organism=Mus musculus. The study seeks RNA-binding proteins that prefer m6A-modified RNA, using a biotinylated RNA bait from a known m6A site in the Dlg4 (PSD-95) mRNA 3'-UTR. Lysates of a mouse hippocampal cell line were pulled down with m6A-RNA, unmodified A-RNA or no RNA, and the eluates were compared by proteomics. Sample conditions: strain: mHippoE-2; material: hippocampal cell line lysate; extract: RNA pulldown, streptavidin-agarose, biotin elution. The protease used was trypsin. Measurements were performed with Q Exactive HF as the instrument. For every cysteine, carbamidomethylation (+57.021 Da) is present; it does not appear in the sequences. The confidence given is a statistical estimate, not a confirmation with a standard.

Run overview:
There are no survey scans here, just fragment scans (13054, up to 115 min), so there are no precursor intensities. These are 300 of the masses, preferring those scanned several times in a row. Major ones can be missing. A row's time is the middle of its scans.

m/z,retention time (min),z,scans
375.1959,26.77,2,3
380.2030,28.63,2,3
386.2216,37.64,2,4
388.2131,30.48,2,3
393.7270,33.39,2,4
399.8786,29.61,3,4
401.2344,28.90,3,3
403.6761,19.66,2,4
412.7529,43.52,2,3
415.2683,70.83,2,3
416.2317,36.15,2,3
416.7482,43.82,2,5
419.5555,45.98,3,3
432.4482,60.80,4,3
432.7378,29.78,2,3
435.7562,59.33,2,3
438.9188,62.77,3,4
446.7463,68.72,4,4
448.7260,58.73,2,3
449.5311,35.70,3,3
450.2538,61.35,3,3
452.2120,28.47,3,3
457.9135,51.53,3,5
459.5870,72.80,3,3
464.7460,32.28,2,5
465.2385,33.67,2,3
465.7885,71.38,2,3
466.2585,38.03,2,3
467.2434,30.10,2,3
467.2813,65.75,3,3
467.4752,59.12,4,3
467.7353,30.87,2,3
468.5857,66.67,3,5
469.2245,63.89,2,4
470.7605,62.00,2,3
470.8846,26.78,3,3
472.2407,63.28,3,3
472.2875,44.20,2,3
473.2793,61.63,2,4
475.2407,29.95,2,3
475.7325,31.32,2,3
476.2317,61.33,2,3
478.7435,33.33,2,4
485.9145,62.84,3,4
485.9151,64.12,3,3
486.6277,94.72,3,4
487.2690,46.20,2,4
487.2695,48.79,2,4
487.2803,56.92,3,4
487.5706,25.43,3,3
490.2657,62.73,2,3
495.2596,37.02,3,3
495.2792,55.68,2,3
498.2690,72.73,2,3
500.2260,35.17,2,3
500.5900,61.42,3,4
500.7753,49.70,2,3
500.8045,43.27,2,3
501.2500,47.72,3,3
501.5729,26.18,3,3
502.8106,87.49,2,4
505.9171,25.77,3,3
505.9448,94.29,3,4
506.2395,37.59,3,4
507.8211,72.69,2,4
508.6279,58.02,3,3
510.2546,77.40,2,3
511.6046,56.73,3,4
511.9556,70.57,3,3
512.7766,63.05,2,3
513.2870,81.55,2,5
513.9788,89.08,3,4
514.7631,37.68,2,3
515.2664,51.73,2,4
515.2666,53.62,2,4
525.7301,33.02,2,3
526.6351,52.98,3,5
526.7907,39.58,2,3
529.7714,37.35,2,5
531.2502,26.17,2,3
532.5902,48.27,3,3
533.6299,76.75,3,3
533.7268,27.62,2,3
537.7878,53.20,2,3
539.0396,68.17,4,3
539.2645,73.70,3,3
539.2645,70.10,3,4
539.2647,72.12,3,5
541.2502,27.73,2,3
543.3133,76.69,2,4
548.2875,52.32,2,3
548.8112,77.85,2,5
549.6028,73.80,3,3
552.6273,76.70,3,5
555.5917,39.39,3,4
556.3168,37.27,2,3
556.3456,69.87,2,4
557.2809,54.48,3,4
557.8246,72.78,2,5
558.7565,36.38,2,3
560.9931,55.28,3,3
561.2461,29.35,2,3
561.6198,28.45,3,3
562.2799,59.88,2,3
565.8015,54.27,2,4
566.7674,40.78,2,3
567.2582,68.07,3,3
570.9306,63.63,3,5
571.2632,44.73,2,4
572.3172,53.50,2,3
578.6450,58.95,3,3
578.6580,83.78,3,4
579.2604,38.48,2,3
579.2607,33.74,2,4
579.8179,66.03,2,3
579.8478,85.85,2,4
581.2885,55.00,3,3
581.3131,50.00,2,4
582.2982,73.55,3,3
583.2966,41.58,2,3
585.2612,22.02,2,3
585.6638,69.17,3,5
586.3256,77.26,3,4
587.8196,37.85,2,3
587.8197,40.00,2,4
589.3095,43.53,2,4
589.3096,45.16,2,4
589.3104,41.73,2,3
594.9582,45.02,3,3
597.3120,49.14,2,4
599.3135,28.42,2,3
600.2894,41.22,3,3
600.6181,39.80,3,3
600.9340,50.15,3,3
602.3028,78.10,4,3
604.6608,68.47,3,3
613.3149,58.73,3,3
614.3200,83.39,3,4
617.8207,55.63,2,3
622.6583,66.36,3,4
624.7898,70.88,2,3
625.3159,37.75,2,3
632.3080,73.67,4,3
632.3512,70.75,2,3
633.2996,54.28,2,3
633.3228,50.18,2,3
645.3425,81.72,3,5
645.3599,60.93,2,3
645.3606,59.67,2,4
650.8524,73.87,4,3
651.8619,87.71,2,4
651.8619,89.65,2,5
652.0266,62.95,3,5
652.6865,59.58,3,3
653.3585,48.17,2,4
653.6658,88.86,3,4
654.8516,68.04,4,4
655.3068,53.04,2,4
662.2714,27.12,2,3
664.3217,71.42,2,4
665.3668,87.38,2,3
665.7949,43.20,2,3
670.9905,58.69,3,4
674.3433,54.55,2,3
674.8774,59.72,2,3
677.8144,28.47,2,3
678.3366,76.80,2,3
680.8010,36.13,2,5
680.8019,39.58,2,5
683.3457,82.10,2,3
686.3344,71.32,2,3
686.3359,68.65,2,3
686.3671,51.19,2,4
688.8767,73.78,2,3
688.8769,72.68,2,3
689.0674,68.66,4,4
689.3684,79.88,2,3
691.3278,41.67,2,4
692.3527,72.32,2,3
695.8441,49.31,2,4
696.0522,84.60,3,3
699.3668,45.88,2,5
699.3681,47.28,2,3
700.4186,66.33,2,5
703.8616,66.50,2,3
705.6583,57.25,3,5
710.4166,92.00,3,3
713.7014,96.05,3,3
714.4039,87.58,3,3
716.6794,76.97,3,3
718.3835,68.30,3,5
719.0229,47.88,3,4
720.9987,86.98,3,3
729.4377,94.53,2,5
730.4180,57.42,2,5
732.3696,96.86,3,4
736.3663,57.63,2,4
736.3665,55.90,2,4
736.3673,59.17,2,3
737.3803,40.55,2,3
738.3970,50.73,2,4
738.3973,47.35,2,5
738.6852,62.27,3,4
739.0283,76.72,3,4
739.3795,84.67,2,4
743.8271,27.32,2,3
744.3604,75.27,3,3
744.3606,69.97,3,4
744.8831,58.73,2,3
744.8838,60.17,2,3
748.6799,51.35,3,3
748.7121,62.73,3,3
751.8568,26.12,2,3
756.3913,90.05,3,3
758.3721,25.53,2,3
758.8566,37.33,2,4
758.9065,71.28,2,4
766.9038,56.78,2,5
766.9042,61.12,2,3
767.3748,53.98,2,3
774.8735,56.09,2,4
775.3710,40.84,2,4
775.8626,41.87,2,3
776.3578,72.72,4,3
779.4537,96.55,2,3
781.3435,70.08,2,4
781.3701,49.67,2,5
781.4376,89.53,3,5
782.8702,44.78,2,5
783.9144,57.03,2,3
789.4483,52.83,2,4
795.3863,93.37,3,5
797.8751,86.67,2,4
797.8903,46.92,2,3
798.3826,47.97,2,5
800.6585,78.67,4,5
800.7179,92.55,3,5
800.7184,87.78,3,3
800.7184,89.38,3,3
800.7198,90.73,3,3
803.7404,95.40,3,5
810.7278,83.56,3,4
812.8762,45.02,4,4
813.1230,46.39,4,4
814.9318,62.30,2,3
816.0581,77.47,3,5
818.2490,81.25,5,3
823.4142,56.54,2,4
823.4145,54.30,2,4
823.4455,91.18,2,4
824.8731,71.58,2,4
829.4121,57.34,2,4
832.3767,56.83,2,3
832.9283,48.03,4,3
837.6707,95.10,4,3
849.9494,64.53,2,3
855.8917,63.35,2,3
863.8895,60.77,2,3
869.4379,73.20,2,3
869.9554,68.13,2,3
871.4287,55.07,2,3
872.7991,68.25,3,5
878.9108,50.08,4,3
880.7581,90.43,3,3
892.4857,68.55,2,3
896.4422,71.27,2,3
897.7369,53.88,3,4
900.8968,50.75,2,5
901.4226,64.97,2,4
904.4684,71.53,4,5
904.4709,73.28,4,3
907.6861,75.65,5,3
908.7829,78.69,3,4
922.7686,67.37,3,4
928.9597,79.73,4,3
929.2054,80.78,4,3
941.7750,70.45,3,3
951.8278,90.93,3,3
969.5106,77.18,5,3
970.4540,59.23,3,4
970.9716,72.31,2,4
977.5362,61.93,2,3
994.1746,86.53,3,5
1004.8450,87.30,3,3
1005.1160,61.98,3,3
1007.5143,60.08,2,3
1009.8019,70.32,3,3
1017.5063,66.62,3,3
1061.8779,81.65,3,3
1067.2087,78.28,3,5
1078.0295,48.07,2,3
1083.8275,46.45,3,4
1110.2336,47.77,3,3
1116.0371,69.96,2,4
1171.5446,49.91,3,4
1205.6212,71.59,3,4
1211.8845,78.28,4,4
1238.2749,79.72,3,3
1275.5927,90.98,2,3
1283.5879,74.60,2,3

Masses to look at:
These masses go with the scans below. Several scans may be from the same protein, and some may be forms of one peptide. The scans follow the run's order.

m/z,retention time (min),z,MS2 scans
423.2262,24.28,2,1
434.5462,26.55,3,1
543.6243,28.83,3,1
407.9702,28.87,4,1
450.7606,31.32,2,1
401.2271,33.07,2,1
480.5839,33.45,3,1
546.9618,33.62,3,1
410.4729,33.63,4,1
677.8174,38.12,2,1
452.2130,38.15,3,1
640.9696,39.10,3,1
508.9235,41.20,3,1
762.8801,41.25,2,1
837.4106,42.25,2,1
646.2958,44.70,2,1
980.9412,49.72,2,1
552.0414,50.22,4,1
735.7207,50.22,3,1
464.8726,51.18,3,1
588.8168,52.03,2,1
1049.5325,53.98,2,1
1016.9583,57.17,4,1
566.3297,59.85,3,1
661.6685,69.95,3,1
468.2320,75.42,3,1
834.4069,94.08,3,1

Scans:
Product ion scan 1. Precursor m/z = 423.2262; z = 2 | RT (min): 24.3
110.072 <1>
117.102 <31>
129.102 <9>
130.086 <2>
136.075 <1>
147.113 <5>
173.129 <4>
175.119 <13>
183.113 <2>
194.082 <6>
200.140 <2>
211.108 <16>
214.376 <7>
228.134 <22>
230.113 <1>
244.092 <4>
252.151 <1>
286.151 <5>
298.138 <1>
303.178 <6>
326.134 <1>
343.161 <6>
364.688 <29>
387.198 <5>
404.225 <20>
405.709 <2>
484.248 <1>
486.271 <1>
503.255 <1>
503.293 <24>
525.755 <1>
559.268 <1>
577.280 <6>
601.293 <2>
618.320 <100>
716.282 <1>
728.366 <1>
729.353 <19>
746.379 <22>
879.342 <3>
Hits: {"VQDVTQR": "99%"}
Fragment annotation:
110.072 <1> [unknown]
117.102 <31> [unknown]
129.102 <9> [unknown]
130.086 <2> [unknown]
136.075 <1> [unknown]
147.113 <5> [unknown]
173.129 <4> [unknown]
175.119 <13> [y1]
183.113 <2> [unknown]
194.082 <6> [unknown]
200.140 <2> [a2]
211.108 <16> [b2-NH3]
214.376 <7> [unknown]
228.134 <22> [b2]
230.113 <1> [int(TQ)]
244.092 <4> [int(QD)]
252.151 <1> [y4^2]
286.151 <5> [y2-NH3]
298.138 <1> [unknown]
303.178 <6> [y2]
326.134 <1> [b3-NH3]
343.161 <6> [b3]
364.688 <29> [y6-H2O^2]
387.198 <5> [y3-NH3]
404.225 <20> [y3]
405.709 <2> [unknown]
484.248 <1> [unknown]
486.271 <1> [y4-NH3]
503.255 <1> [unknown]
503.293 <24> [y4]
525.755 <1> [unknown]
559.268 <1> [unknown]
577.280 <6> [unknown]
601.293 <2> [y5-NH3]
618.320 <100> [y5]
716.282 <1> [unknown]
728.366 <1> [y6-H2O]
729.353 <19> [y6-NH3]
746.379 <22> [y6]
879.342 <3> [unknown]

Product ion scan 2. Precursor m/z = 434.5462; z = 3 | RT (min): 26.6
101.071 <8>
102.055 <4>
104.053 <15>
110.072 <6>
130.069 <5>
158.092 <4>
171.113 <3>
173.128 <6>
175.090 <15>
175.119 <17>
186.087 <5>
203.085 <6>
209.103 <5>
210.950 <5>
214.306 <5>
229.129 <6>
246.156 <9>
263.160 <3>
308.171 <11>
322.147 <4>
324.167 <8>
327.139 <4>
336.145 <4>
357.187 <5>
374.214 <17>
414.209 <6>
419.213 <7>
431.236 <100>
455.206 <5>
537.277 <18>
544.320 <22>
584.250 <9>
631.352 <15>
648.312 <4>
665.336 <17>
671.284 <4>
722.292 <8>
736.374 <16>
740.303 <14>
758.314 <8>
Hits: {"VAHM(ox)ESSLGQAR": "99%"}
Fragment annotation:
101.071 <8> [immonium Q]
102.055 <4> [immonium E]
104.053 <15> [immonium M]
110.072 <6> [immonium H]
130.069 <5> [unknown]
158.092 <4> [y1-NH3]
171.113 <3> [b2]
173.128 <6> [unknown]
175.090 <15> [unknown]
175.119 <17> [y1]
186.087 <5> [int(GQ)]
203.085 <6> [unknown]
209.103 <5> [int(AH)]
210.950 <5> [unknown]
214.306 <5> [unknown]
229.129 <6> [y2-NH3]
246.156 <9> [y2]
263.160 <3> [unknown]
308.171 <11> [b3]
322.147 <4> [unknown]
324.167 <8> [unknown]
327.139 <4> [b6-H2O^2]
336.145 <4> [b6^2]
357.187 <5> [y3-NH3]
374.214 <17> [y3]
414.209 <6> [y4-NH3]
419.213 <7> [unknown]
431.236 <100> [y4]
455.206 <5> [b4]
537.277 <18> [unknown]
544.320 <22> [y5]
584.250 <9> [b5]
631.352 <15> [y6]
648.312 <4> [unknown]
665.336 <17> [unknown]
671.284 <4> [b6]
722.292 <8> [unknown]
736.374 <16> [unknown]
740.303 <14> [b7-H2O]
758.314 <8> [b7]

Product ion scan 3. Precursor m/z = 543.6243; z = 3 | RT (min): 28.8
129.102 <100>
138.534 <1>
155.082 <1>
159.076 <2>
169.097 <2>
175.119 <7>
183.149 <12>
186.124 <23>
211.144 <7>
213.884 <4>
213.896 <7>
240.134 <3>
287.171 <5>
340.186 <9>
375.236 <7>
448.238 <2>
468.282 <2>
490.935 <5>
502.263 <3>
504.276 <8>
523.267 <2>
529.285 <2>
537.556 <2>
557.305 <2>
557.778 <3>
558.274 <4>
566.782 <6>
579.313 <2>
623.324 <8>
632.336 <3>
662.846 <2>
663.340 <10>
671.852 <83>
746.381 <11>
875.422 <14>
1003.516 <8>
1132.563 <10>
Hits: {"TGKPLEKENQESLR": "99%"}
Fragment annotation:
129.102 <100> [unknown]
138.534 <1> [unknown]
155.082 <1> [unknown]
159.076 <2> [b2]
169.097 <2> [unknown]
175.119 <7> [y1]
183.149 <12> [int(PL-CO)]
186.124 <23> [int(GK)]
211.144 <7> [int(PL)]
213.884 <4> [unknown]
213.896 <7> [unknown]
240.134 <3> [unknown]
287.171 <5> [b3]
340.186 <9> [int(PLE)]
375.236 <7> [y3]
448.238 <2> [y11^3]
468.282 <2> [int(KPLE)]
490.935 <5> [y12^3]
502.263 <3> [y8^2]
504.276 <8> [y4]
523.267 <2> [unknown]
529.285 <2> [unknown]
537.556 <2> [unknown]
557.305 <2> [unknown]
557.778 <3> [y9-H2O^2]
558.274 <4> [y9-NH3^2]
566.782 <6> [y9^2]
579.313 <2> [unknown]
623.324 <8> [y10^2]
632.336 <3> [y5]
662.846 <2> [y11-H2O^2]
663.340 <10> [y11-NH3^2]
671.852 <83> [y11^2]
746.381 <11> [y6]
875.422 <14> [y7]
1003.516 <8> [y8]
1132.563 <10> [y9]

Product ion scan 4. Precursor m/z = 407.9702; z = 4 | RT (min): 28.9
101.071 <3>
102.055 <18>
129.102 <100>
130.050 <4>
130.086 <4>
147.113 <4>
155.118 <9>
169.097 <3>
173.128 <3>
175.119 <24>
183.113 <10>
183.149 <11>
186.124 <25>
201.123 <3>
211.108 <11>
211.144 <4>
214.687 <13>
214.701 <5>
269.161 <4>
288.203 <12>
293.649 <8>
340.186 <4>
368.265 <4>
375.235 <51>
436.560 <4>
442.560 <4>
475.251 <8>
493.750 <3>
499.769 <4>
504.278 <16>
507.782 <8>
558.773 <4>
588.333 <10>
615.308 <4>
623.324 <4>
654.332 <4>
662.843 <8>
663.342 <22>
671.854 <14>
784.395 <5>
The same neutral mass as scan 3, in a different charge state and at about the same time. The peaks in common include that scan's y1, y3, y4, y10^2 and y11^2.
Hits: {"TGKPLEKENQESLR": "90%"}
Fragment annotation:
101.071 <3> [immonium Q]
102.055 <18> [immonium E]
129.102 <100> [unknown]
130.050 <4> [unknown]
130.086 <4> [unknown]
147.113 <4> [unknown]
155.118 <9> [unknown]
169.097 <3> [unknown]
173.128 <3> [unknown]
175.119 <24> [y1]
183.113 <10> [unknown]
183.149 <11> [unknown]
186.124 <25> [unknown]
201.123 <3> [unknown]
211.108 <11> [unknown]
211.144 <4> [unknown]
214.687 <13> [unknown]
214.701 <5> [unknown]
269.161 <4> [b3-H2O]
288.203 <12> [y2]
293.649 <8> [unknown]
340.186 <4> [int(PLE)]
368.265 <4> [unknown]
375.235 <51> [y3]
436.560 <4> [unknown]
442.560 <4> [unknown]
475.251 <8> [unknown]
493.750 <3> [y8-NH3^2]
499.769 <4> [unknown]
504.278 <16> [y4]
507.782 <8> [unknown]
558.773 <4> [unknown]
588.333 <10> [unknown]
615.308 <4> [y5-NH3]
623.324 <4> [y10^2]
654.332 <4> [unknown]
662.843 <8> [y11-H2O^2]
663.342 <22> [y11-NH3^2]
671.854 <14> [y11^2]
784.395 <5> [unknown]

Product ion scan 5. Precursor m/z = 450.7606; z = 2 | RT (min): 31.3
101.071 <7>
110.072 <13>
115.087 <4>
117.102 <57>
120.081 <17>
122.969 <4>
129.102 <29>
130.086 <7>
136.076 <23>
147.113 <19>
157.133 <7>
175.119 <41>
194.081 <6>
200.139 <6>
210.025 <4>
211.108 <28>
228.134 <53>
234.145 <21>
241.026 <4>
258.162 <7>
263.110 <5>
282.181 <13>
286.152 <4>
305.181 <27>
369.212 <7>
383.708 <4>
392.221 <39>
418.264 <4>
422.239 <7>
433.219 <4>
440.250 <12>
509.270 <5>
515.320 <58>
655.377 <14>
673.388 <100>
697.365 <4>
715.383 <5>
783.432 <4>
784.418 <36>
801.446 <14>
Hits: {"VQGTPLASK": "99%"}
Fragment annotation:
101.071 <7> [immonium Q]
110.072 <13> [unknown]
115.087 <4> [unknown]
117.102 <57> [unknown]
120.081 <17> [unknown]
122.969 <4> [unknown]
129.102 <29> [y1-H2O]
130.086 <7> [y1-NH3]
136.076 <23> [unknown]
147.113 <19> [y1]
157.133 <7> [unknown]
175.119 <41> [unknown]
194.081 <6> [unknown]
200.139 <6> [a2]
210.025 <4> [unknown]
211.108 <28> [b2-NH3]
228.134 <53> [b2]
234.145 <21> [y2]
241.026 <4> [unknown]
258.162 <7> [y5^2]
263.110 <5> [unknown]
282.181 <13> [int(PLA)]
286.152 <4> [unknown]
305.181 <27> [y3]
369.212 <7> [int(GTPL)]
383.708 <4> [unknown]
392.221 <39> [y8-H2O^2]
418.264 <4> [y4]
422.239 <7> [unknown]
433.219 <4> [unknown]
440.250 <12> [unknown]
509.270 <5> [unknown]
515.320 <58> [y5]
655.377 <14> [y7-H2O]
673.388 <100> [y7]
697.365 <4> [unknown]
715.383 <5> [unknown]
783.432 <4> [y8-H2O]
784.418 <36> [y8-NH3]
801.446 <14> [y8]

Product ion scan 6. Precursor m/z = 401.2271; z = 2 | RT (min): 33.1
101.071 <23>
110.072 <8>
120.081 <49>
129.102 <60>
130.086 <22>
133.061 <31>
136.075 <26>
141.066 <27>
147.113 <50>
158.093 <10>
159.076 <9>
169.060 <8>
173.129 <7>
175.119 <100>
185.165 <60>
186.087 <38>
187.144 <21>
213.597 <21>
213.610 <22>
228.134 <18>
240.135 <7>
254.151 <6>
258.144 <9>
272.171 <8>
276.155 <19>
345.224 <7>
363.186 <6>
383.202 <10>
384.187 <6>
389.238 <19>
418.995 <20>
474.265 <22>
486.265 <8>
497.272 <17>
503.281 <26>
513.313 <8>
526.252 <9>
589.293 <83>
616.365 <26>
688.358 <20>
Hits: {"ANINIEK": "90%"}
Fragment annotation:
101.071 <23> [unknown]
110.072 <8> [unknown]
120.081 <49> [unknown]
129.102 <60> [y1-H2O]
130.086 <22> [y1-NH3]
133.061 <31> [unknown]
136.075 <26> [unknown]
141.066 <27> [unknown]
147.113 <50> [y1]
158.093 <10> [a2]
159.076 <9> [unknown]
169.060 <8> [b2-NH3]
173.129 <7> [unknown]
175.119 <100> [unknown]
185.165 <60> [unknown]
186.087 <38> [b2]
187.144 <21> [unknown]
213.597 <21> [unknown]
213.610 <22> [unknown]
228.134 <18> [unknown]
240.135 <7> [unknown]
254.151 <6> [unknown]
258.144 <9> [y2-H2O]
272.171 <8> [unknown]
276.155 <19> [y2]
345.224 <7> [unknown]
363.186 <6> [unknown]
383.202 <10> [unknown]
384.187 <6> [unknown]
389.238 <19> [y3]
418.995 <20> [unknown]
474.265 <22> [unknown]
486.265 <8> [unknown]
497.272 <17> [unknown]
503.281 <26> [y4]
513.313 <8> [unknown]
526.252 <9> [unknown]
589.293 <83> [unknown]
616.365 <26> [y5]
688.358 <20> [unknown]

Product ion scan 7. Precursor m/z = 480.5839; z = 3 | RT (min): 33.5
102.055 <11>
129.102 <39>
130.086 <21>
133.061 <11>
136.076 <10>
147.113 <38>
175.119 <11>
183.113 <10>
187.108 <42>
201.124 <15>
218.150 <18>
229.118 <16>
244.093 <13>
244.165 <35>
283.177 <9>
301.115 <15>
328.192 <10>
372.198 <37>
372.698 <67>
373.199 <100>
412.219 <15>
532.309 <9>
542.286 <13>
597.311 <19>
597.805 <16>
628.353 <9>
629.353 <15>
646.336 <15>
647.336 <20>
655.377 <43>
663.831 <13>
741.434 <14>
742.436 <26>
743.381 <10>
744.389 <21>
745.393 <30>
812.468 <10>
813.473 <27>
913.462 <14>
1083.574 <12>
Hits: {"IDQGLEEPGKEPK": "99%"}
Fragment annotation:
102.055 <11> [immonium E]
129.102 <39> [y1-H2O]
130.086 <21> [y1-NH3]
133.061 <11> [unknown]
136.076 <10> [unknown]
147.113 <38> [y1]
175.119 <11> [unknown]
183.113 <10> [unknown]
187.108 <42> [y3^2]
201.124 <15> [a2]
218.150 <18> [unknown]
229.118 <16> [b2]
244.093 <13> [unknown]
244.165 <35> [y2]
283.177 <9> [int(PGK)]
301.115 <15> [int(DQG)]
328.192 <10> [y6^2]
372.198 <37> [unknown]
372.698 <67> [unknown]
373.199 <100> [unknown]
412.219 <15> [int(EPGK)]
532.309 <9> [unknown]
542.286 <13> [y10^2]
597.311 <19> [y11-H2O^2]
597.805 <16> [y11-NH3^2]
628.353 <9> [unknown]
629.353 <15> [unknown]
646.336 <15> [unknown]
647.336 <20> [unknown]
655.377 <43> [y6]
663.831 <13> [y12^2]
741.434 <14> [unknown]
742.436 <26> [unknown]
743.381 <10> [unknown]
744.389 <21> [unknown]
745.393 <30> [unknown]
812.468 <10> [unknown]
813.473 <27> [unknown]
913.462 <14> [y8]
1083.574 <12> [y10]

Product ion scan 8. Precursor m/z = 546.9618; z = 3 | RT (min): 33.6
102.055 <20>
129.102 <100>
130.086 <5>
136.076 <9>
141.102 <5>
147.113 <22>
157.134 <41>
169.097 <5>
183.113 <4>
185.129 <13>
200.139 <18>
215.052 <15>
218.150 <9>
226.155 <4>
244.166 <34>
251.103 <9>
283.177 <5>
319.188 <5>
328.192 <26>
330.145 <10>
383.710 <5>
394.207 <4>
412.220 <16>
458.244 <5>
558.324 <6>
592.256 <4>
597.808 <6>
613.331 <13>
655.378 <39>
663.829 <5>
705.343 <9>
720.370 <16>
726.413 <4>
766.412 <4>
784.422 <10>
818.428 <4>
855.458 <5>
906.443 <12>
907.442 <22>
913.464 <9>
Relative to scan 7, the neutral mass is about 199.13 Da heavier. The peaks in common include scan 7's y1, y2, y6, y6^2, y8 and y12^2.
Hits: {"AKIDQGLEEPGKEPK": "99%"}
Fragment annotation:
102.055 <20> [immonium E]
129.102 <100> [y1-H2O]
130.086 <5> [y1-NH3]
136.076 <9> [unknown]
141.102 <5> [unknown]
147.113 <22> [y1]
157.134 <41> [unknown]
169.097 <5> [unknown]
183.113 <4> [b2-NH3]
185.129 <13> [unknown]
200.139 <18> [b2]
215.052 <15> [unknown]
218.150 <9> [unknown]
226.155 <4> [y2-H2O]
244.166 <34> [y2]
251.103 <9> [unknown]
283.177 <5> [int(PGK)]
319.188 <5> [y6-H2O^2]
328.192 <26> [y6^2]
330.145 <10> [unknown]
383.710 <5> [y7-H2O^2]
394.207 <4> [unknown]
412.220 <16> [int(EPGK)]
458.244 <5> [unknown]
558.324 <6> [y5]
592.256 <4> [unknown]
597.808 <6> [y11-NH3^2]
613.331 <13> [b6]
655.378 <39> [y6]
663.829 <5> [y12^2]
705.343 <9> [unknown]
720.370 <16> [y13^2]
726.413 <4> [b7]
766.412 <4> [y7-H2O]
784.422 <10> [y7]
818.428 <4> [unknown]
855.458 <5> [b8]
906.443 <12> [unknown]
907.442 <22> [unknown]
913.464 <9> [y8]

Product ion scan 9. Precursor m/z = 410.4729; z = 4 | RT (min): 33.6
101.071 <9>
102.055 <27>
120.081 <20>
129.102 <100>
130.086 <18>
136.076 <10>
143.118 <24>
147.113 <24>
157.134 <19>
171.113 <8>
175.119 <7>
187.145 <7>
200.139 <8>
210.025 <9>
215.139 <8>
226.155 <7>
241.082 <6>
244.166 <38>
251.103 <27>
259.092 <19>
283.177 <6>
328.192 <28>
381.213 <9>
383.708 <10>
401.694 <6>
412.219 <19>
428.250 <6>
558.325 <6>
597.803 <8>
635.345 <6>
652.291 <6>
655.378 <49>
The same neutral mass as scan 8, at another charge and at about the same time. Recurring here: that scan's b2, y1, y2, y5, y6 and y6^2.
Hits: {"AKIDQGLEEPGKEPK": "90%"}
Fragment annotation:
101.071 <9> [immonium Q]
102.055 <27> [immonium E]
120.081 <20> [unknown]
129.102 <100> [y1-H2O]
130.086 <18> [y1-NH3]
136.076 <10> [unknown]
143.118 <24> [unknown]
147.113 <24> [y1]
157.134 <19> [unknown]
171.113 <8> [unknown]
175.119 <7> [unknown]
187.145 <7> [unknown]
200.139 <8> [b2]
210.025 <9> [unknown]
215.139 <8> [unknown]
226.155 <7> [y2-H2O]
241.082 <6> [unknown]
244.166 <38> [y2]
251.103 <27> [unknown]
259.092 <19> [unknown]
283.177 <6> [int(PGK)]
328.192 <28> [y6^2]
381.213 <9> [unknown]
383.708 <10> [y7-H2O^2]
401.694 <6> [unknown]
412.219 <19> [int(EPGK)]
428.250 <6> [b4]
558.325 <6> [y5]
597.803 <8> [y11-NH3^2]
635.345 <6> [unknown]
652.291 <6> [unknown]
655.378 <49> [y6]

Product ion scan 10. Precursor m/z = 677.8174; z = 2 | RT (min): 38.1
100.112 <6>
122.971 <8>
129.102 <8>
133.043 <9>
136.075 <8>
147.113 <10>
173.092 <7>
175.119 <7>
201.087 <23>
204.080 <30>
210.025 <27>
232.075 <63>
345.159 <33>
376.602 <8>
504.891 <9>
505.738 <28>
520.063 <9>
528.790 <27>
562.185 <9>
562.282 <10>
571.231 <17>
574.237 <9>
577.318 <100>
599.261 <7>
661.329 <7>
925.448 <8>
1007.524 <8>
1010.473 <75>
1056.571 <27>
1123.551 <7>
Hits: {"CALPDHSCLGPK": "90%"}
Fragment annotation:
100.112 <6> [unknown]
122.971 <8> [unknown]
129.102 <8> [y1-H2O]
133.043 <9> [a1]
136.075 <8> [unknown]
147.113 <10> [y1]
173.092 <7> [unknown]
175.119 <7> [unknown]
201.087 <23> [unknown]
204.080 <30> [a2]
210.025 <27> [unknown]
232.075 <63> [b2]
345.159 <33> [b3]
376.602 <8> [unknown]
504.891 <9> [unknown]
505.738 <28> [y9^2]
520.063 <9> [unknown]
528.790 <27> [unknown]
562.185 <9> [unknown]
562.282 <10> [y10^2]
571.231 <17> [unknown]
574.237 <9> [unknown]
577.318 <100> [unknown]
599.261 <7> [unknown]
661.329 <7> [y6]
925.448 <8> [unknown]
1007.524 <8> [unknown]
1010.473 <75> [y9]
1056.571 <27> [unknown]
1123.551 <7> [y10]

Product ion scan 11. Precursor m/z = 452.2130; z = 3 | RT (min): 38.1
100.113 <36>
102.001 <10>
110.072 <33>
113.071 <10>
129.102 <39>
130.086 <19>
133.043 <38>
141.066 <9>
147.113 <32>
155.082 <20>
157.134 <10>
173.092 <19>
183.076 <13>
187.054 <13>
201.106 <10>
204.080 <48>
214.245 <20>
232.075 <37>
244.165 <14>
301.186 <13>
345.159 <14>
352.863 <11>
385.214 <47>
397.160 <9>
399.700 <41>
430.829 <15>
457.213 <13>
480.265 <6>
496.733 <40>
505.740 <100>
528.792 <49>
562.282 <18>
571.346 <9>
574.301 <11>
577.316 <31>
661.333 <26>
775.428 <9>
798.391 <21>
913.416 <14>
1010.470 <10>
The same neutral mass as scan 10, in a different charge state and at about the same time. The peaks in common include that scan's b2, b3, y1, y6, y9, y9^2 and y10^2.
Hits: {"CALPDHSCLGPK": "99%"}
Fragment annotation:
100.113 <36> [unknown]
102.001 <10> [unknown]
110.072 <33> [immonium H]
113.071 <10> [unknown]
129.102 <39> [y1-H2O]
130.086 <19> [y1-NH3]
133.043 <38> [a1]
141.066 <9> [unknown]
147.113 <32> [y1]
155.082 <20> [int(GP)]
157.134 <10> [unknown]
173.092 <19> [unknown]
183.076 <13> [unknown]
187.054 <13> [unknown]
201.106 <10> [unknown]
204.080 <48> [a2]
214.245 <20> [unknown]
232.075 <37> [b2]
244.165 <14> [y2]
301.186 <13> [y3]
345.159 <14> [b3]
352.863 <11> [unknown]
385.214 <47> [unknown]
397.160 <9> [unknown]
399.700 <41> [y7^2]
430.829 <15> [unknown]
457.213 <13> [y8^2]
480.265 <6> [unknown]
496.733 <40> [y9-H2O^2]
505.740 <100> [y9^2]
528.792 <49> [unknown]
562.282 <18> [y10^2]
571.346 <9> [unknown]
574.301 <11> [y5]
577.316 <31> [unknown]
661.333 <26> [y6]
775.428 <9> [unknown]
798.391 <21> [y7]
913.416 <14> [y8]
1010.470 <10> [y9]

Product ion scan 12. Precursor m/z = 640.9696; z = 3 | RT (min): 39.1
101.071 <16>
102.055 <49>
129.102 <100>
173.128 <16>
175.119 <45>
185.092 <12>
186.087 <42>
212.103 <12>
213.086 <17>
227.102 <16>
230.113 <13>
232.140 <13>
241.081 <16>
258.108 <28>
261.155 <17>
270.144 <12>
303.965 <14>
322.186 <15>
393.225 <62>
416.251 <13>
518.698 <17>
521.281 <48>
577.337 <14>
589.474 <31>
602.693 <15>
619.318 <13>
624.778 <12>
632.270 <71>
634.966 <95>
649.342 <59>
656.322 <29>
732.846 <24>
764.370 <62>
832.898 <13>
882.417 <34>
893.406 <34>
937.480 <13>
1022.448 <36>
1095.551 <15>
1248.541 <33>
Hits: {"QESLKSPEEEDQQAFR": "99%"}
Fragment annotation:
101.071 <16> [a1]
102.055 <49> [immonium E]
129.102 <100> [unknown]
173.128 <16> [unknown]
175.119 <45> [y1]
185.092 <12> [int(SP)]
186.087 <42> [unknown]
212.103 <12> [unknown]
213.086 <17> [unknown]
227.102 <16> [int(PE)]
230.113 <13> [a2]
232.140 <13> [unknown]
241.081 <16> [b2-NH3]
258.108 <28> [b2]
261.155 <17> [unknown]
270.144 <12> [unknown]
303.965 <14> [unknown]
322.186 <15> [y2]
393.225 <62> [y3]
416.251 <13> [int(SLKS)]
518.698 <17> [unknown]
521.281 <48> [y4]
577.337 <14> [unknown]
589.474 <31> [unknown]
602.693 <15> [unknown]
619.318 <13> [unknown]
624.778 <12> [y10^2]
632.270 <71> [unknown]
634.966 <95> [precursor-H2O^3]
649.342 <59> [y5]
656.322 <29> [b6-NH3]
732.846 <24> [unknown]
764.370 <62> [y6]
832.898 <13> [unknown]
882.417 <34> [b8-NH3]
893.406 <34> [y7]
937.480 <13> [unknown]
1022.448 <36> [y8]
1095.551 <15> [unknown]
1248.541 <33> [y10]

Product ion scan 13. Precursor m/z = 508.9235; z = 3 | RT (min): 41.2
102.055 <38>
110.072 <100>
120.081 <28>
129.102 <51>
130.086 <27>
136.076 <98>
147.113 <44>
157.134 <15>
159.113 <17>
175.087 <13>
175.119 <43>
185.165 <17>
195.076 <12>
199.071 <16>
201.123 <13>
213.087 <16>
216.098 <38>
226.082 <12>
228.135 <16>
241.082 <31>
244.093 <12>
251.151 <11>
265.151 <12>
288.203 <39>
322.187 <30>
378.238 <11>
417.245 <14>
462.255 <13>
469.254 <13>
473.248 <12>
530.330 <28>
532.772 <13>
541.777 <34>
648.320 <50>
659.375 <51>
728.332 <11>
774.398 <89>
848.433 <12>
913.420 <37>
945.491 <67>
Hits: {"EEAIHPSLGEESVK": "90%"}
Fragment annotation:
102.055 <38> [a1]
110.072 <100> [immonium H]
120.081 <28> [unknown]
129.102 <51> [y1-H2O]
130.086 <27> [y1-NH3]
136.076 <98> [unknown]
147.113 <44> [y1]
157.134 <15> [unknown]
159.113 <17> [unknown]
175.087 <13> [unknown]
175.119 <43> [unknown]
185.165 <17> [unknown]
195.076 <12> [unknown]
199.071 <16> [unknown]
201.123 <13> [unknown]
213.087 <16> [unknown]
216.098 <38> [unknown]
226.082 <12> [unknown]
228.135 <16> [unknown]
241.082 <31> [b2-H2O]
244.093 <12> [unknown]
251.151 <11> [unknown]
265.151 <12> [unknown]
288.203 <39> [unknown]
322.187 <30> [int(AIH)]
378.238 <11> [unknown]
417.245 <14> [unknown]
462.255 <13> [y4]
469.254 <13> [unknown]
473.248 <12> [y9^2]
530.330 <28> [unknown]
532.772 <13> [y10-H2O^2]
541.777 <34> [y10^2]
648.320 <50> [y6]
659.375 <51> [unknown]
728.332 <11> [unknown]
774.398 <89> [unknown]
848.433 <12> [y8]
913.420 <37> [unknown]
945.491 <67> [y9]

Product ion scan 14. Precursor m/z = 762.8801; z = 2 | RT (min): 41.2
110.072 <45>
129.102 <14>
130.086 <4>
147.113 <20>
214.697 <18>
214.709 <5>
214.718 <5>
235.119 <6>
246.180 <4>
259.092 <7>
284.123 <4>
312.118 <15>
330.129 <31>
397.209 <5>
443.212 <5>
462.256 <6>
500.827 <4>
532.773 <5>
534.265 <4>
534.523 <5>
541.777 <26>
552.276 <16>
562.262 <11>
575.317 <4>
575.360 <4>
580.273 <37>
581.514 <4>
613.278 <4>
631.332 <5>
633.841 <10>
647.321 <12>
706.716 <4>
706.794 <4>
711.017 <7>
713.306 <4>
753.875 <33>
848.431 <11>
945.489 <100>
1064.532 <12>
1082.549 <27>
The same neutral mass as scan 13, in a different charge state and at about the same time. Shared peaks include scan 13's y1, y4, y8, y9 and y10^2.
Hits: {"EEAIHPSLGEESVK": "99%"}
Fragment annotation:
110.072 <45> [immonium H]
129.102 <14> [y1-H2O]
130.086 <4> [y1-NH3]
147.113 <20> [y1]
214.697 <18> [unknown]
214.709 <5> [unknown]
214.718 <5> [unknown]
235.119 <6> [int(HP)]
246.180 <4> [y2]
259.092 <7> [b2]
284.123 <4> [unknown]
312.118 <15> [b3-H2O]
330.129 <31> [b3]
397.209 <5> [unknown]
443.212 <5> [b4]
462.256 <6> [y4]
500.827 <4> [unknown]
532.773 <5> [y10-H2O^2]
534.265 <4> [unknown]
534.523 <5> [unknown]
541.777 <26> [y10^2]
552.276 <16> [a5]
562.262 <11> [b5-H2O]
575.317 <4> [unknown]
575.360 <4> [unknown]
580.273 <37> [b5]
581.514 <4> [unknown]
613.278 <4> [int(PSLGEE)]
631.332 <5> [unknown]
633.841 <10> [y12^2]
647.321 <12> [unknown]
706.716 <4> [unknown]
706.794 <4> [unknown]
711.017 <7> [unknown]
713.306 <4> [unknown]
753.875 <33> [precursor-H2O^2]
848.431 <11> [y8]
945.489 <100> [y9]
1064.532 <12> [y10-H2O]
1082.549 <27> [y10]

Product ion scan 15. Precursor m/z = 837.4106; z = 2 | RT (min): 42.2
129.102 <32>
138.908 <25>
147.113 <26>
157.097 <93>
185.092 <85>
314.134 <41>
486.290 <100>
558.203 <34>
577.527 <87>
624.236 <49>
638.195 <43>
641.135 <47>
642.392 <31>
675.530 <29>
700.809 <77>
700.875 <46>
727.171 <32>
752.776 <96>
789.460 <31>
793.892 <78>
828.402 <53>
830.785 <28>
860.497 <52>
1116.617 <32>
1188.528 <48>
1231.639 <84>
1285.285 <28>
Hits: {"SPEEDQQAFRPLEK": "99%"}
Fragment annotation:
129.102 <32> [y1-H2O]
138.908 <25> [unknown]
147.113 <26> [y1]
157.097 <93> [a2]
185.092 <85> [b2]
314.134 <41> [b3]
486.290 <100> [y4]
558.203 <34> [b5]
577.527 <87> [unknown]
624.236 <49> [unknown]
638.195 <43> [unknown]
641.135 <47> [unknown]
642.392 <31> [y5]
675.530 <29> [unknown]
700.809 <77> [unknown]
700.875 <46> [unknown]
727.171 <32> [unknown]
752.776 <96> [unknown]
789.460 <31> [y6]
793.892 <78> [y13^2]
828.402 <53> [precursor-H2O^2]
830.785 <28> [unknown]
860.497 <52> [y7]
1116.617 <32> [y9]
1188.528 <48> [b10]
1231.639 <84> [y10]
1285.285 <28> [unknown]

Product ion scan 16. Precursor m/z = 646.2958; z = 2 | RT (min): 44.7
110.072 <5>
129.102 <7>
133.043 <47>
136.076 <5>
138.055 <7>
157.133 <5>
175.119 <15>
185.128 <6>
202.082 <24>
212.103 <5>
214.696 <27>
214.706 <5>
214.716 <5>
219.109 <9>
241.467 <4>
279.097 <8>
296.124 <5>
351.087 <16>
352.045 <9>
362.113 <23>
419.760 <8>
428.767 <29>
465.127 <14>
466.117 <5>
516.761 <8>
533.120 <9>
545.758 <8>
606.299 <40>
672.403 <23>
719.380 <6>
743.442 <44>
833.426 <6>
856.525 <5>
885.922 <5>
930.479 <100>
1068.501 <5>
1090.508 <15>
Hits: {"SNCPNIGTSWR": "99%"}
Fragment annotation:
110.072 <5> [unknown]
129.102 <7> [unknown]
133.043 <47> [immonium C(cam)]
136.076 <5> [unknown]
138.055 <7> [unknown]
157.133 <5> [unknown]
175.119 <15> [y1]
185.128 <6> [unknown]
202.082 <24> [b2]
212.103 <5> [int(PN)]
214.696 <27> [unknown]
214.706 <5> [unknown]
214.716 <5> [unknown]
219.109 <9> [unknown]
241.467 <4> [unknown]
279.097 <8> [unknown]
296.124 <5> [unknown]
351.087 <16> [unknown]
352.045 <9> [unknown]
362.113 <23> [b3]
419.760 <8> [unknown]
428.767 <29> [unknown]
465.127 <14> [unknown]
466.117 <5> [unknown]
516.761 <8> [unknown]
533.120 <9> [unknown]
545.758 <8> [y9^2]
606.299 <40> [y5]
672.403 <23> [unknown]
719.380 <6> [y6]
743.442 <44> [unknown]
833.426 <6> [y7]
856.525 <5> [unknown]
885.922 <5> [unknown]
930.479 <100> [y8]
1068.501 <5> [unknown]
1090.508 <15> [y9]

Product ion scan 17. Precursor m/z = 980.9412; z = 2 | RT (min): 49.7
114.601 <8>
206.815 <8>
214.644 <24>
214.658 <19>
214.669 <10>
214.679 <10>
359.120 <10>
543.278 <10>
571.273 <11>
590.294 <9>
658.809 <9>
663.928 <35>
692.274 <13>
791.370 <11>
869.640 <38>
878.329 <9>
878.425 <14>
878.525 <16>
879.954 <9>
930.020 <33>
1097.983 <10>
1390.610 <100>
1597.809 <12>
Hits: {"DNEVLANADM(ox)ENFAHVR": "60%"}
Fragment annotation:
114.601 <8> [unknown]
206.815 <8> [unknown]
214.644 <24> [unknown]
214.658 <19> [unknown]
214.669 <10> [unknown]
214.679 <10> [unknown]
359.120 <10> [b3]
543.278 <10> [a5]
571.273 <11> [b5]
590.294 <9> [unknown]
658.809 <9> [unknown]
663.928 <35> [unknown]
692.274 <13> [unknown]
791.370 <11> [unknown]
869.640 <38> [unknown]
878.329 <9> [unknown]
878.425 <14> [unknown]
878.525 <16> [unknown]
879.954 <9> [unknown]
930.020 <33> [unknown]
1097.983 <10> [unknown]
1390.610 <100> [y12]
1597.809 <12> [unknown]

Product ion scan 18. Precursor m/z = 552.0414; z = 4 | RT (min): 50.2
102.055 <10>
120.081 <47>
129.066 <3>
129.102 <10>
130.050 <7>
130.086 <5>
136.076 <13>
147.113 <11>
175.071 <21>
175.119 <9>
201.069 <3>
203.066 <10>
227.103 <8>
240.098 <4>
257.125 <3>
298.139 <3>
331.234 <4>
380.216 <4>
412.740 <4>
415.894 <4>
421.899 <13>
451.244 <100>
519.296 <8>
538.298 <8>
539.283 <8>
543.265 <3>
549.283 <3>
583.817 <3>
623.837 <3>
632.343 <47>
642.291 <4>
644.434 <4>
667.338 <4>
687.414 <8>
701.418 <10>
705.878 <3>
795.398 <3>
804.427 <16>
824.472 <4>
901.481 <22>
Hits: {"QQPALEQFPEAAAHSTPVKR": "99%"}
Fragment annotation:
102.055 <10> [immonium E]
120.081 <47> [immonium F]
129.066 <3> [unknown]
129.102 <10> [unknown]
130.050 <7> [unknown]
130.086 <5> [unknown]
136.076 <13> [unknown]
147.113 <11> [unknown]
175.071 <21> [unknown]
175.119 <9> [y1]
201.069 <3> [unknown]
203.066 <10> [unknown]
227.103 <8> [unknown]
240.098 <4> [b2-NH3]
257.125 <3> [b2]
298.139 <3> [int(PEA)]
331.234 <4> [unknown]
380.216 <4> [unknown]
412.740 <4> [y7^2]
415.894 <4> [unknown]
421.899 <13> [y12^3]
451.244 <100> [unknown]
519.296 <8> [y10^2]
538.298 <8> [b5]
539.283 <8> [int(PALEQ)]
543.265 <3> [unknown]
549.283 <3> [unknown]
583.817 <3> [y11^2]
623.837 <3> [unknown]
632.343 <47> [y12^2]
642.291 <4> [unknown]
644.434 <4> [unknown]
667.338 <4> [b6]
687.414 <8> [y6]
701.418 <10> [unknown]
705.878 <3> [y13^2]
795.398 <3> [b7]
804.427 <16> [unknown]
824.472 <4> [y7]
901.481 <22> [unknown]

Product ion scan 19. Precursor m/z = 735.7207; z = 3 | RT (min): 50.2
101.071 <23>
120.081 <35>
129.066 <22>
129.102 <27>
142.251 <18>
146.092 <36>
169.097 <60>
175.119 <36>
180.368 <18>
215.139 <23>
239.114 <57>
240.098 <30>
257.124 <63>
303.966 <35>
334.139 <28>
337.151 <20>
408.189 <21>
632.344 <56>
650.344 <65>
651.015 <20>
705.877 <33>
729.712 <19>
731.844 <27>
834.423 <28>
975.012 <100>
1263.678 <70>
The same neutral mass as scan 18, at another charge and at about the same time. The peaks in common include scan 18's b2, y1, y12^2 and y13^2.
Hits: {"QQPALEQFPEAAAHSTPVKR": "90%"}
Fragment annotation:
101.071 <23> [a1]
120.081 <35> [immonium F]
129.066 <22> [unknown]
129.102 <27> [unknown]
142.251 <18> [unknown]
146.092 <36> [unknown]
169.097 <60> [int(PA)]
175.119 <36> [y1]
180.368 <18> [unknown]
215.139 <23> [unknown]
239.114 <57> [b2-H2O]
240.098 <30> [b2-NH3]
257.124 <63> [b2]
303.966 <35> [unknown]
334.139 <28> [unknown]
337.151 <20> [b3-NH3]
408.189 <21> [b4-NH3]
632.344 <56> [y12^2]
650.344 <65> [y18^3]
651.015 <20> [unknown]
705.877 <33> [y13^2]
729.712 <19> [precursor-H2O^3]
731.844 <27> [unknown]
834.423 <28> [y15^2]
975.012 <100> [y18^2]
1263.678 <70> [y12]

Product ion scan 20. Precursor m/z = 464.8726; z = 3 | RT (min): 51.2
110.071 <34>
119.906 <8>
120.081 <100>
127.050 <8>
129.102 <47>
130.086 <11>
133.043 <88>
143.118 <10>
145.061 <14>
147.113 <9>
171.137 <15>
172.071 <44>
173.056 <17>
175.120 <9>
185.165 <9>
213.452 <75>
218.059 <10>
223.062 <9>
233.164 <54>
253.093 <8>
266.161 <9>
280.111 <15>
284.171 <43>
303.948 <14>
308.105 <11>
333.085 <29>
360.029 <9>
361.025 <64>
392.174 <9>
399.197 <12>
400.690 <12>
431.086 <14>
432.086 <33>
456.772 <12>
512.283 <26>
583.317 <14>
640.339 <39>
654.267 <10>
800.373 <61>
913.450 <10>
Hits: {"DGCFICGALDHK": "99%"}
Fragment annotation:
110.071 <34> [immonium H]
119.906 <8> [unknown]
120.081 <100> [immonium F]
127.050 <8> [unknown]
129.102 <47> [y1-H2O]
130.086 <11> [y1-NH3]
133.043 <88> [immonium C(cam)]
143.118 <10> [unknown]
145.061 <14> [a2]
147.113 <9> [y1]
171.137 <15> [unknown]
172.071 <44> [unknown]
173.056 <17> [b2]
175.120 <9> [unknown]
185.165 <9> [unknown]
213.452 <75> [unknown]
218.059 <10> [int(GC)]
223.062 <9> [unknown]
233.164 <54> [unknown]
253.093 <8> [int(DH)]
266.161 <9> [y2-H2O]
280.111 <15> [int(CF-CO)]
284.171 <43> [y2]
303.948 <14> [unknown]
308.105 <11> [int(CF)]
333.085 <29> [b3]
360.029 <9> [unknown]
361.025 <64> [unknown]
392.174 <9> [y7-NH3^2]
399.197 <12> [y3]
400.690 <12> [y7^2]
431.086 <14> [unknown]
432.086 <33> [unknown]
456.772 <12> [unknown]
512.283 <26> [y4]
583.317 <14> [y5]
640.339 <39> [y6]
654.267 <10> [unknown]
800.373 <61> [y7]
913.450 <10> [y8]

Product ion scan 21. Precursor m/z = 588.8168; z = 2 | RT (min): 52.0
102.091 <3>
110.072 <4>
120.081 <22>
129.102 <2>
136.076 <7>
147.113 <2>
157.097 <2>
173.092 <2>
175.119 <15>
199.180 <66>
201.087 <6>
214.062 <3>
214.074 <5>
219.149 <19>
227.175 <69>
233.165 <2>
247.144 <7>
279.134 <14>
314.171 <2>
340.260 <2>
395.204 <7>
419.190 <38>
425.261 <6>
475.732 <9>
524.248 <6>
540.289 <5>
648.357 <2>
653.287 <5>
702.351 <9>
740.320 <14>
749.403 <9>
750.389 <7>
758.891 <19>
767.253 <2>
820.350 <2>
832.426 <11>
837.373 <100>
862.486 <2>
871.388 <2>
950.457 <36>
Hits: {"IILPSEEGYR": "99%"}
Fragment annotation:
102.091 <3> [unknown]
110.072 <4> [unknown]
120.081 <22> [unknown]
129.102 <2> [unknown]
136.076 <7> [immonium Y]
147.113 <2> [unknown]
157.097 <2> [unknown]
173.092 <2> [unknown]
175.119 <15> [y1]
199.180 <66> [a2]
201.087 <6> [unknown]
214.062 <3> [unknown]
214.074 <5> [unknown]
219.149 <19> [unknown]
227.175 <69> [b2]
233.165 <2> [unknown]
247.144 <7> [unknown]
279.134 <14> [unknown]
314.171 <2> [unknown]
340.260 <2> [b3]
395.204 <7> [y3]
419.190 <38> [y7^2]
425.261 <6> [unknown]
475.732 <9> [y8^2]
524.248 <6> [y4]
540.289 <5> [unknown]
648.357 <2> [unknown]
653.287 <5> [y5]
702.351 <9> [unknown]
740.320 <14> [y6]
749.403 <9> [unknown]
750.389 <7> [unknown]
758.891 <19> [unknown]
767.253 <2> [unknown]
820.350 <2> [y7-NH3]
832.426 <11> [unknown]
837.373 <100> [y7]
862.486 <2> [unknown]
871.388 <2> [unknown]
950.457 <36> [y8]

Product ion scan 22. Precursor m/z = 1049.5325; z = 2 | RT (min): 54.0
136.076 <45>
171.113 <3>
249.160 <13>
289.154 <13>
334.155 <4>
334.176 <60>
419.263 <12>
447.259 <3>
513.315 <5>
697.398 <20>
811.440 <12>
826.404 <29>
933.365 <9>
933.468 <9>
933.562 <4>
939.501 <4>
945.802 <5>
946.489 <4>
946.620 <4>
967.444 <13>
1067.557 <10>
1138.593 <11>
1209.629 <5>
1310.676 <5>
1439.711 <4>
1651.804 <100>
Hits: {"VAYIPDETAAQQNPSPQLR": "99%"}
Fragment annotation:
136.076 <45> [immonium Y]
171.113 <3> [b2]
249.160 <13> [unknown]
289.154 <13> [unknown]
334.155 <4> [unknown]
334.176 <60> [b3]
419.263 <12> [a4]
447.259 <3> [b4]
513.315 <5> [y4]
697.398 <20> [y6]
811.440 <12> [y7]
826.404 <29> [y15^2]
933.365 <9> [unknown]
933.468 <9> [unknown]
933.562 <4> [unknown]
939.501 <4> [y8]
945.802 <5> [unknown]
946.489 <4> [unknown]
946.620 <4> [unknown]
967.444 <13> [unknown]
1067.557 <10> [y9]
1138.593 <11> [y10]
1209.629 <5> [y11]
1310.676 <5> [y12]
1439.711 <4> [y13]
1651.804 <100> [y15]

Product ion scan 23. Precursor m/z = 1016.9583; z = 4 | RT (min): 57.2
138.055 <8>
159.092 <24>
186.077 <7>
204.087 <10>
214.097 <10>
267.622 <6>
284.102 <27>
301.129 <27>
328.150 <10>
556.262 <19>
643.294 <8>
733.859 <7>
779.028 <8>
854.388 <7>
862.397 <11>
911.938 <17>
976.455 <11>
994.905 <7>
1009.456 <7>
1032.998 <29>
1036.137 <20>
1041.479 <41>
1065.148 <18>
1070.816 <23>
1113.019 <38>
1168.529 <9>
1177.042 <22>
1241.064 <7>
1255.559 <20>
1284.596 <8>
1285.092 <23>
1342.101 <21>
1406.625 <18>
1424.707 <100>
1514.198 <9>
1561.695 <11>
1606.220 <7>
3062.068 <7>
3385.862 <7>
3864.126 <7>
Hits: {"WNPETVESPGGVEDSQQCLEVEEGPEREQHQESLR": "90%"}
Fragment annotation:
138.055 <8> [unknown]
159.092 <24> [immonium W]
186.077 <7> [unknown]
204.087 <10> [unknown]
214.097 <10> [unknown]
267.622 <6> [unknown]
284.102 <27> [b2-NH3]
301.129 <27> [b2]
328.150 <10> [int(PET)]
556.262 <19> [int(PETVE)]
643.294 <8> [int(PETVES)]
733.859 <7> [unknown]
779.028 <8> [unknown]
854.388 <7> [unknown]
862.397 <11> [y14^2]
911.938 <17> [y15^2]
976.455 <11> [y16^2]
994.905 <7> [unknown]
1009.456 <7> [y8-NH3]
1032.998 <29> [y17^2]
1036.137 <20> [unknown]
1041.479 <41> [y27^3]
1065.148 <18> [unknown]
1070.816 <23> [unknown]
1113.019 <38> [y18^2]
1168.529 <9> [y19-NH3^2]
1177.042 <22> [y19^2]
1241.064 <7> [y20^2]
1255.559 <20> [y33^3]
1284.596 <8> [y21^2]
1285.092 <23> [y21^2 13C]
1342.101 <21> [y22^2]
1406.625 <18> [y23^2]
1424.707 <100> [unknown]
1514.198 <9> [unknown]
1561.695 <11> [y27^2]
1606.220 <7> [unknown]
3062.068 <7> [unknown]
3385.862 <7> [unknown]
3864.126 <7> [unknown]

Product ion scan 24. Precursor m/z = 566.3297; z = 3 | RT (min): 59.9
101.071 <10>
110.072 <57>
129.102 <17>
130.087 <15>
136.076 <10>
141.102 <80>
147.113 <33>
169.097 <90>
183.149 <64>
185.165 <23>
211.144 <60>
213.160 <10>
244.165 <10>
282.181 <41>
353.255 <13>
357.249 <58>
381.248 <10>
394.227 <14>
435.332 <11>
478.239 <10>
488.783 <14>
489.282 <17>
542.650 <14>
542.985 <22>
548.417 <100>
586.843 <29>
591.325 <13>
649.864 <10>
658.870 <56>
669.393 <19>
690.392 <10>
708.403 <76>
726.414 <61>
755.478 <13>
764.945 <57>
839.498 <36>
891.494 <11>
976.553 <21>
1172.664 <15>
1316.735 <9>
Hits: {"APLVGSPVHLGPSQPLK": "99%"}
Fragment annotation:
101.071 <10> [immonium Q]
110.072 <57> [immonium H]
129.102 <17> [y1-H2O]
130.087 <15> [y1-NH3]
136.076 <10> [unknown]
141.102 <80> [a2]
147.113 <33> [y1]
169.097 <90> [b2]
183.149 <64> [int(PL-CO)]
185.165 <23> [int(LV-CO)]
211.144 <60> [int(PL)]
213.160 <10> [int(LV)]
244.165 <10> [unknown]
282.181 <41> [b3]
353.255 <13> [a4]
357.249 <58> [y3]
381.248 <10> [b4]
394.227 <14> [unknown]
435.332 <11> [unknown]
478.239 <10> [unknown]
488.783 <14> [y9^2]
489.282 <17> [y9^2 13C]
542.650 <14> [y16^3]
542.985 <22> [y16^3 13C]
548.417 <100> [unknown]
586.843 <29> [y11^2]
591.325 <13> [unknown]
649.864 <10> [y13-H2O^2]
658.870 <56> [y13^2]
669.393 <19> [y6]
690.392 <10> [unknown]
708.403 <76> [y14^2]
726.414 <61> [y7]
755.478 <13> [unknown]
764.945 <57> [y15^2]
839.498 <36> [y8]
891.494 <11> [unknown]
976.553 <21> [y9]
1172.664 <15> [unknown]
1316.735 <9> [y13]

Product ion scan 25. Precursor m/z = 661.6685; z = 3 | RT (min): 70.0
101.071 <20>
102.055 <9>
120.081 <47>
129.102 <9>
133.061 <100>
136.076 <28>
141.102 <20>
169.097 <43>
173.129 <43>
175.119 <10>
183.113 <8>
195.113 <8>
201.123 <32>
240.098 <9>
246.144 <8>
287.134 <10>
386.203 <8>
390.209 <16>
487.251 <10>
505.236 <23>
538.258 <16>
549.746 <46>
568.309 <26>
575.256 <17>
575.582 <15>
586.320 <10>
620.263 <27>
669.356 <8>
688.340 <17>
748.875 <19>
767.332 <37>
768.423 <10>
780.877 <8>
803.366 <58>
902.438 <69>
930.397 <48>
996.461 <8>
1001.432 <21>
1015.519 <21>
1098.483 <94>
Hits: no confident match

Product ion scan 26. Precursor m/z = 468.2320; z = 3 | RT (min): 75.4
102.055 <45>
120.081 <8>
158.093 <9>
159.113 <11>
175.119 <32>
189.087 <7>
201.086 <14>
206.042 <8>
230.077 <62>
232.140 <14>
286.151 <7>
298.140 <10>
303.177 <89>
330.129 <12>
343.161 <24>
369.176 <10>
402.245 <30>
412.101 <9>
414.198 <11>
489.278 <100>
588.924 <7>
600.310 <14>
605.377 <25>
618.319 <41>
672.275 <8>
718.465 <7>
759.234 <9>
Hits: {"DNLAEELESVAGR": "99%"}
Fragment annotation:
102.055 <45> [immonium E]
120.081 <8> [unknown]
158.093 <9> [y1-NH3]
159.113 <11> [unknown]
175.119 <32> [y1]
189.087 <7> [unknown]
201.086 <14> [int(AE)]
206.042 <8> [unknown]
230.077 <62> [b2]
232.140 <14> [y2]
286.151 <7> [y3-NH3]
298.140 <10> [unknown]
303.177 <89> [y3]
330.129 <12> [int(AEE)]
343.161 <24> [b3]
369.176 <10> [unknown]
402.245 <30> [y4]
412.101 <9> [unknown]
414.198 <11> [b4]
489.278 <100> [y5]
588.924 <7> [unknown]
600.310 <14> [y6-H2O]
605.377 <25> [unknown]
618.319 <41> [y6]
672.275 <8> [unknown]
718.465 <7> [unknown]
759.234 <9> [unknown]

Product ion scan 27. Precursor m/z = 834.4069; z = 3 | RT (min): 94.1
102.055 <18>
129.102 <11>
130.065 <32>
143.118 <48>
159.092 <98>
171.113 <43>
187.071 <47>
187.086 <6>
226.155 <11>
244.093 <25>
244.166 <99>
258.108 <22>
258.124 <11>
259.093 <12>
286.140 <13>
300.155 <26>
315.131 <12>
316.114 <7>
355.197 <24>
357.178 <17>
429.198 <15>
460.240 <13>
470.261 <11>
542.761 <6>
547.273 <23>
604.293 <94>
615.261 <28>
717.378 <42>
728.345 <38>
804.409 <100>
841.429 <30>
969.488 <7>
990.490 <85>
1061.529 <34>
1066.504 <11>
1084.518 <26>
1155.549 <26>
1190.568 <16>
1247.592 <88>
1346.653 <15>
Hits: {"AVEEGELLQDAVGEAWSLGSSEPK": "99%"}
Fragment annotation:
102.055 <18> [immonium E]
129.102 <11> [y1-H2O]
130.065 <32> [unknown]
143.118 <48> [a2]
159.092 <98> [immonium W]
171.113 <43> [b2]
187.071 <47> [int(EG)]
187.086 <6> [unknown]
226.155 <11> [y2-H2O]
244.093 <25> [int(QD)]
244.166 <99> [y2]
258.108 <22> [int(GEA)]
258.124 <11> [int(AW)]
259.093 <12> [int(EE)]
286.140 <13> [int(DAV)]
300.155 <26> [b3]
315.131 <12> [int(QDA)]
316.114 <7> [int(EEG)]
355.197 <24> [y3-H2O]
357.178 <17> [int(LQD)]
429.198 <15> [b4]
460.240 <13> [y4]
470.261 <11> [int(LLQD)]
542.761 <6> [unknown]
547.273 <23> [y5]
604.293 <94> [y6]
615.261 <28> [b6]
717.378 <42> [y7]
728.345 <38> [b7]
804.409 <100> [y8]
841.429 <30> [b8]
969.488 <7> [b9]
990.490 <85> [y9]
1061.529 <34> [y10]
1066.504 <11> [b10-H2O]
1084.518 <26> [b10]
1155.549 <26> [b11]
1190.568 <16> [y11]
1247.592 <88> [y12]
1346.653 <15> [y13]

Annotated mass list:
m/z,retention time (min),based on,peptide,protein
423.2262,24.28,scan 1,VQDVTQR,Nes
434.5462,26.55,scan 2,VAHM(ox)ESSLGQAR,Nes
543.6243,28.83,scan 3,TGKPLEKENQESLR,Nes
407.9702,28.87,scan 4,TGKPLEKENQESLR,Nes
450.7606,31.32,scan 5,VQGTPLASK,Dimt1
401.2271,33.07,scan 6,ANINIEK,Rab10
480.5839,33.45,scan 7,IDQGLEEPGKEPK,Nes
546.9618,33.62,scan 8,AKIDQGLEEPGKEPK,Nes
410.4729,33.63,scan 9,AKIDQGLEEPGKEPK,Nes
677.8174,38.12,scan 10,CALPDHSCLGPK,Zcchc4
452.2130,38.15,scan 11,CALPDHSCLGPK,Zcchc4
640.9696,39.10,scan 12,QESLKSPEEEDQQAFR,Nes
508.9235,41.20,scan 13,EEAIHPSLGEESVK,Nes
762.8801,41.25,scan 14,EEAIHPSLGEESVK,Nes
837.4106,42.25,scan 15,SPEEDQQAFRPLEK,Nes
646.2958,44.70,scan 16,SNCPNIGTSWR,Zcchc4
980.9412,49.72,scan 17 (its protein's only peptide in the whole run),DNEVLANADM(ox)ENFAHVR (uncertain),"Lrig1, if the peptide is right (rests on one peptide)"
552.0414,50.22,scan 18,QQPALEQFPEAAAHSTPVKR,Epb41l3
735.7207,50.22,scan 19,QQPALEQFPEAAAHSTPVKR,Epb41l3
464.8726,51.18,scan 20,DGCFICGALDHK,Zcchc4
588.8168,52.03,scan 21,IILPSEEGYR,Zcchc4
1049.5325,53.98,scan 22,VAYIPDETAAQQNPSPQLR,Igf2bp3
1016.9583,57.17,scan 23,WNPETVESPGGVEDSQQCLEVEEGPEREQHQESLR,Nes
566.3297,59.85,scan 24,APLVGSPVHLGPSQPLK,Nes
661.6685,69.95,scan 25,no label,-
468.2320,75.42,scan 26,DNLAEELESVAGR,Nes
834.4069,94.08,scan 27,AVEEGELLQDAVGEAWSLGSSEPK,Nes

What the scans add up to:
- Scans 1, 2, 3, 4, 7, 8, 9, 12, 13, 14, 15, 23, 24, 26 and 27: 12 peptides of Nestin (Nes, Q6P5H2). These scans cover residues 82-94, 198-209, 688-701, 726-741, 827-840, 1181-1215, 1271-1294, 1374-1402, 1698-1704 and 1832-1848 of its 1864 residues.
- Scans 10, 11, 16, 20 and 21: 4 peptides of rRNA N(6)-adenosine-methyltransferase ZCCHC4 (Zcchc4, Q8BKW4). These scans cover residues 367-376, 429-452 and 454-464 of its 512 residues.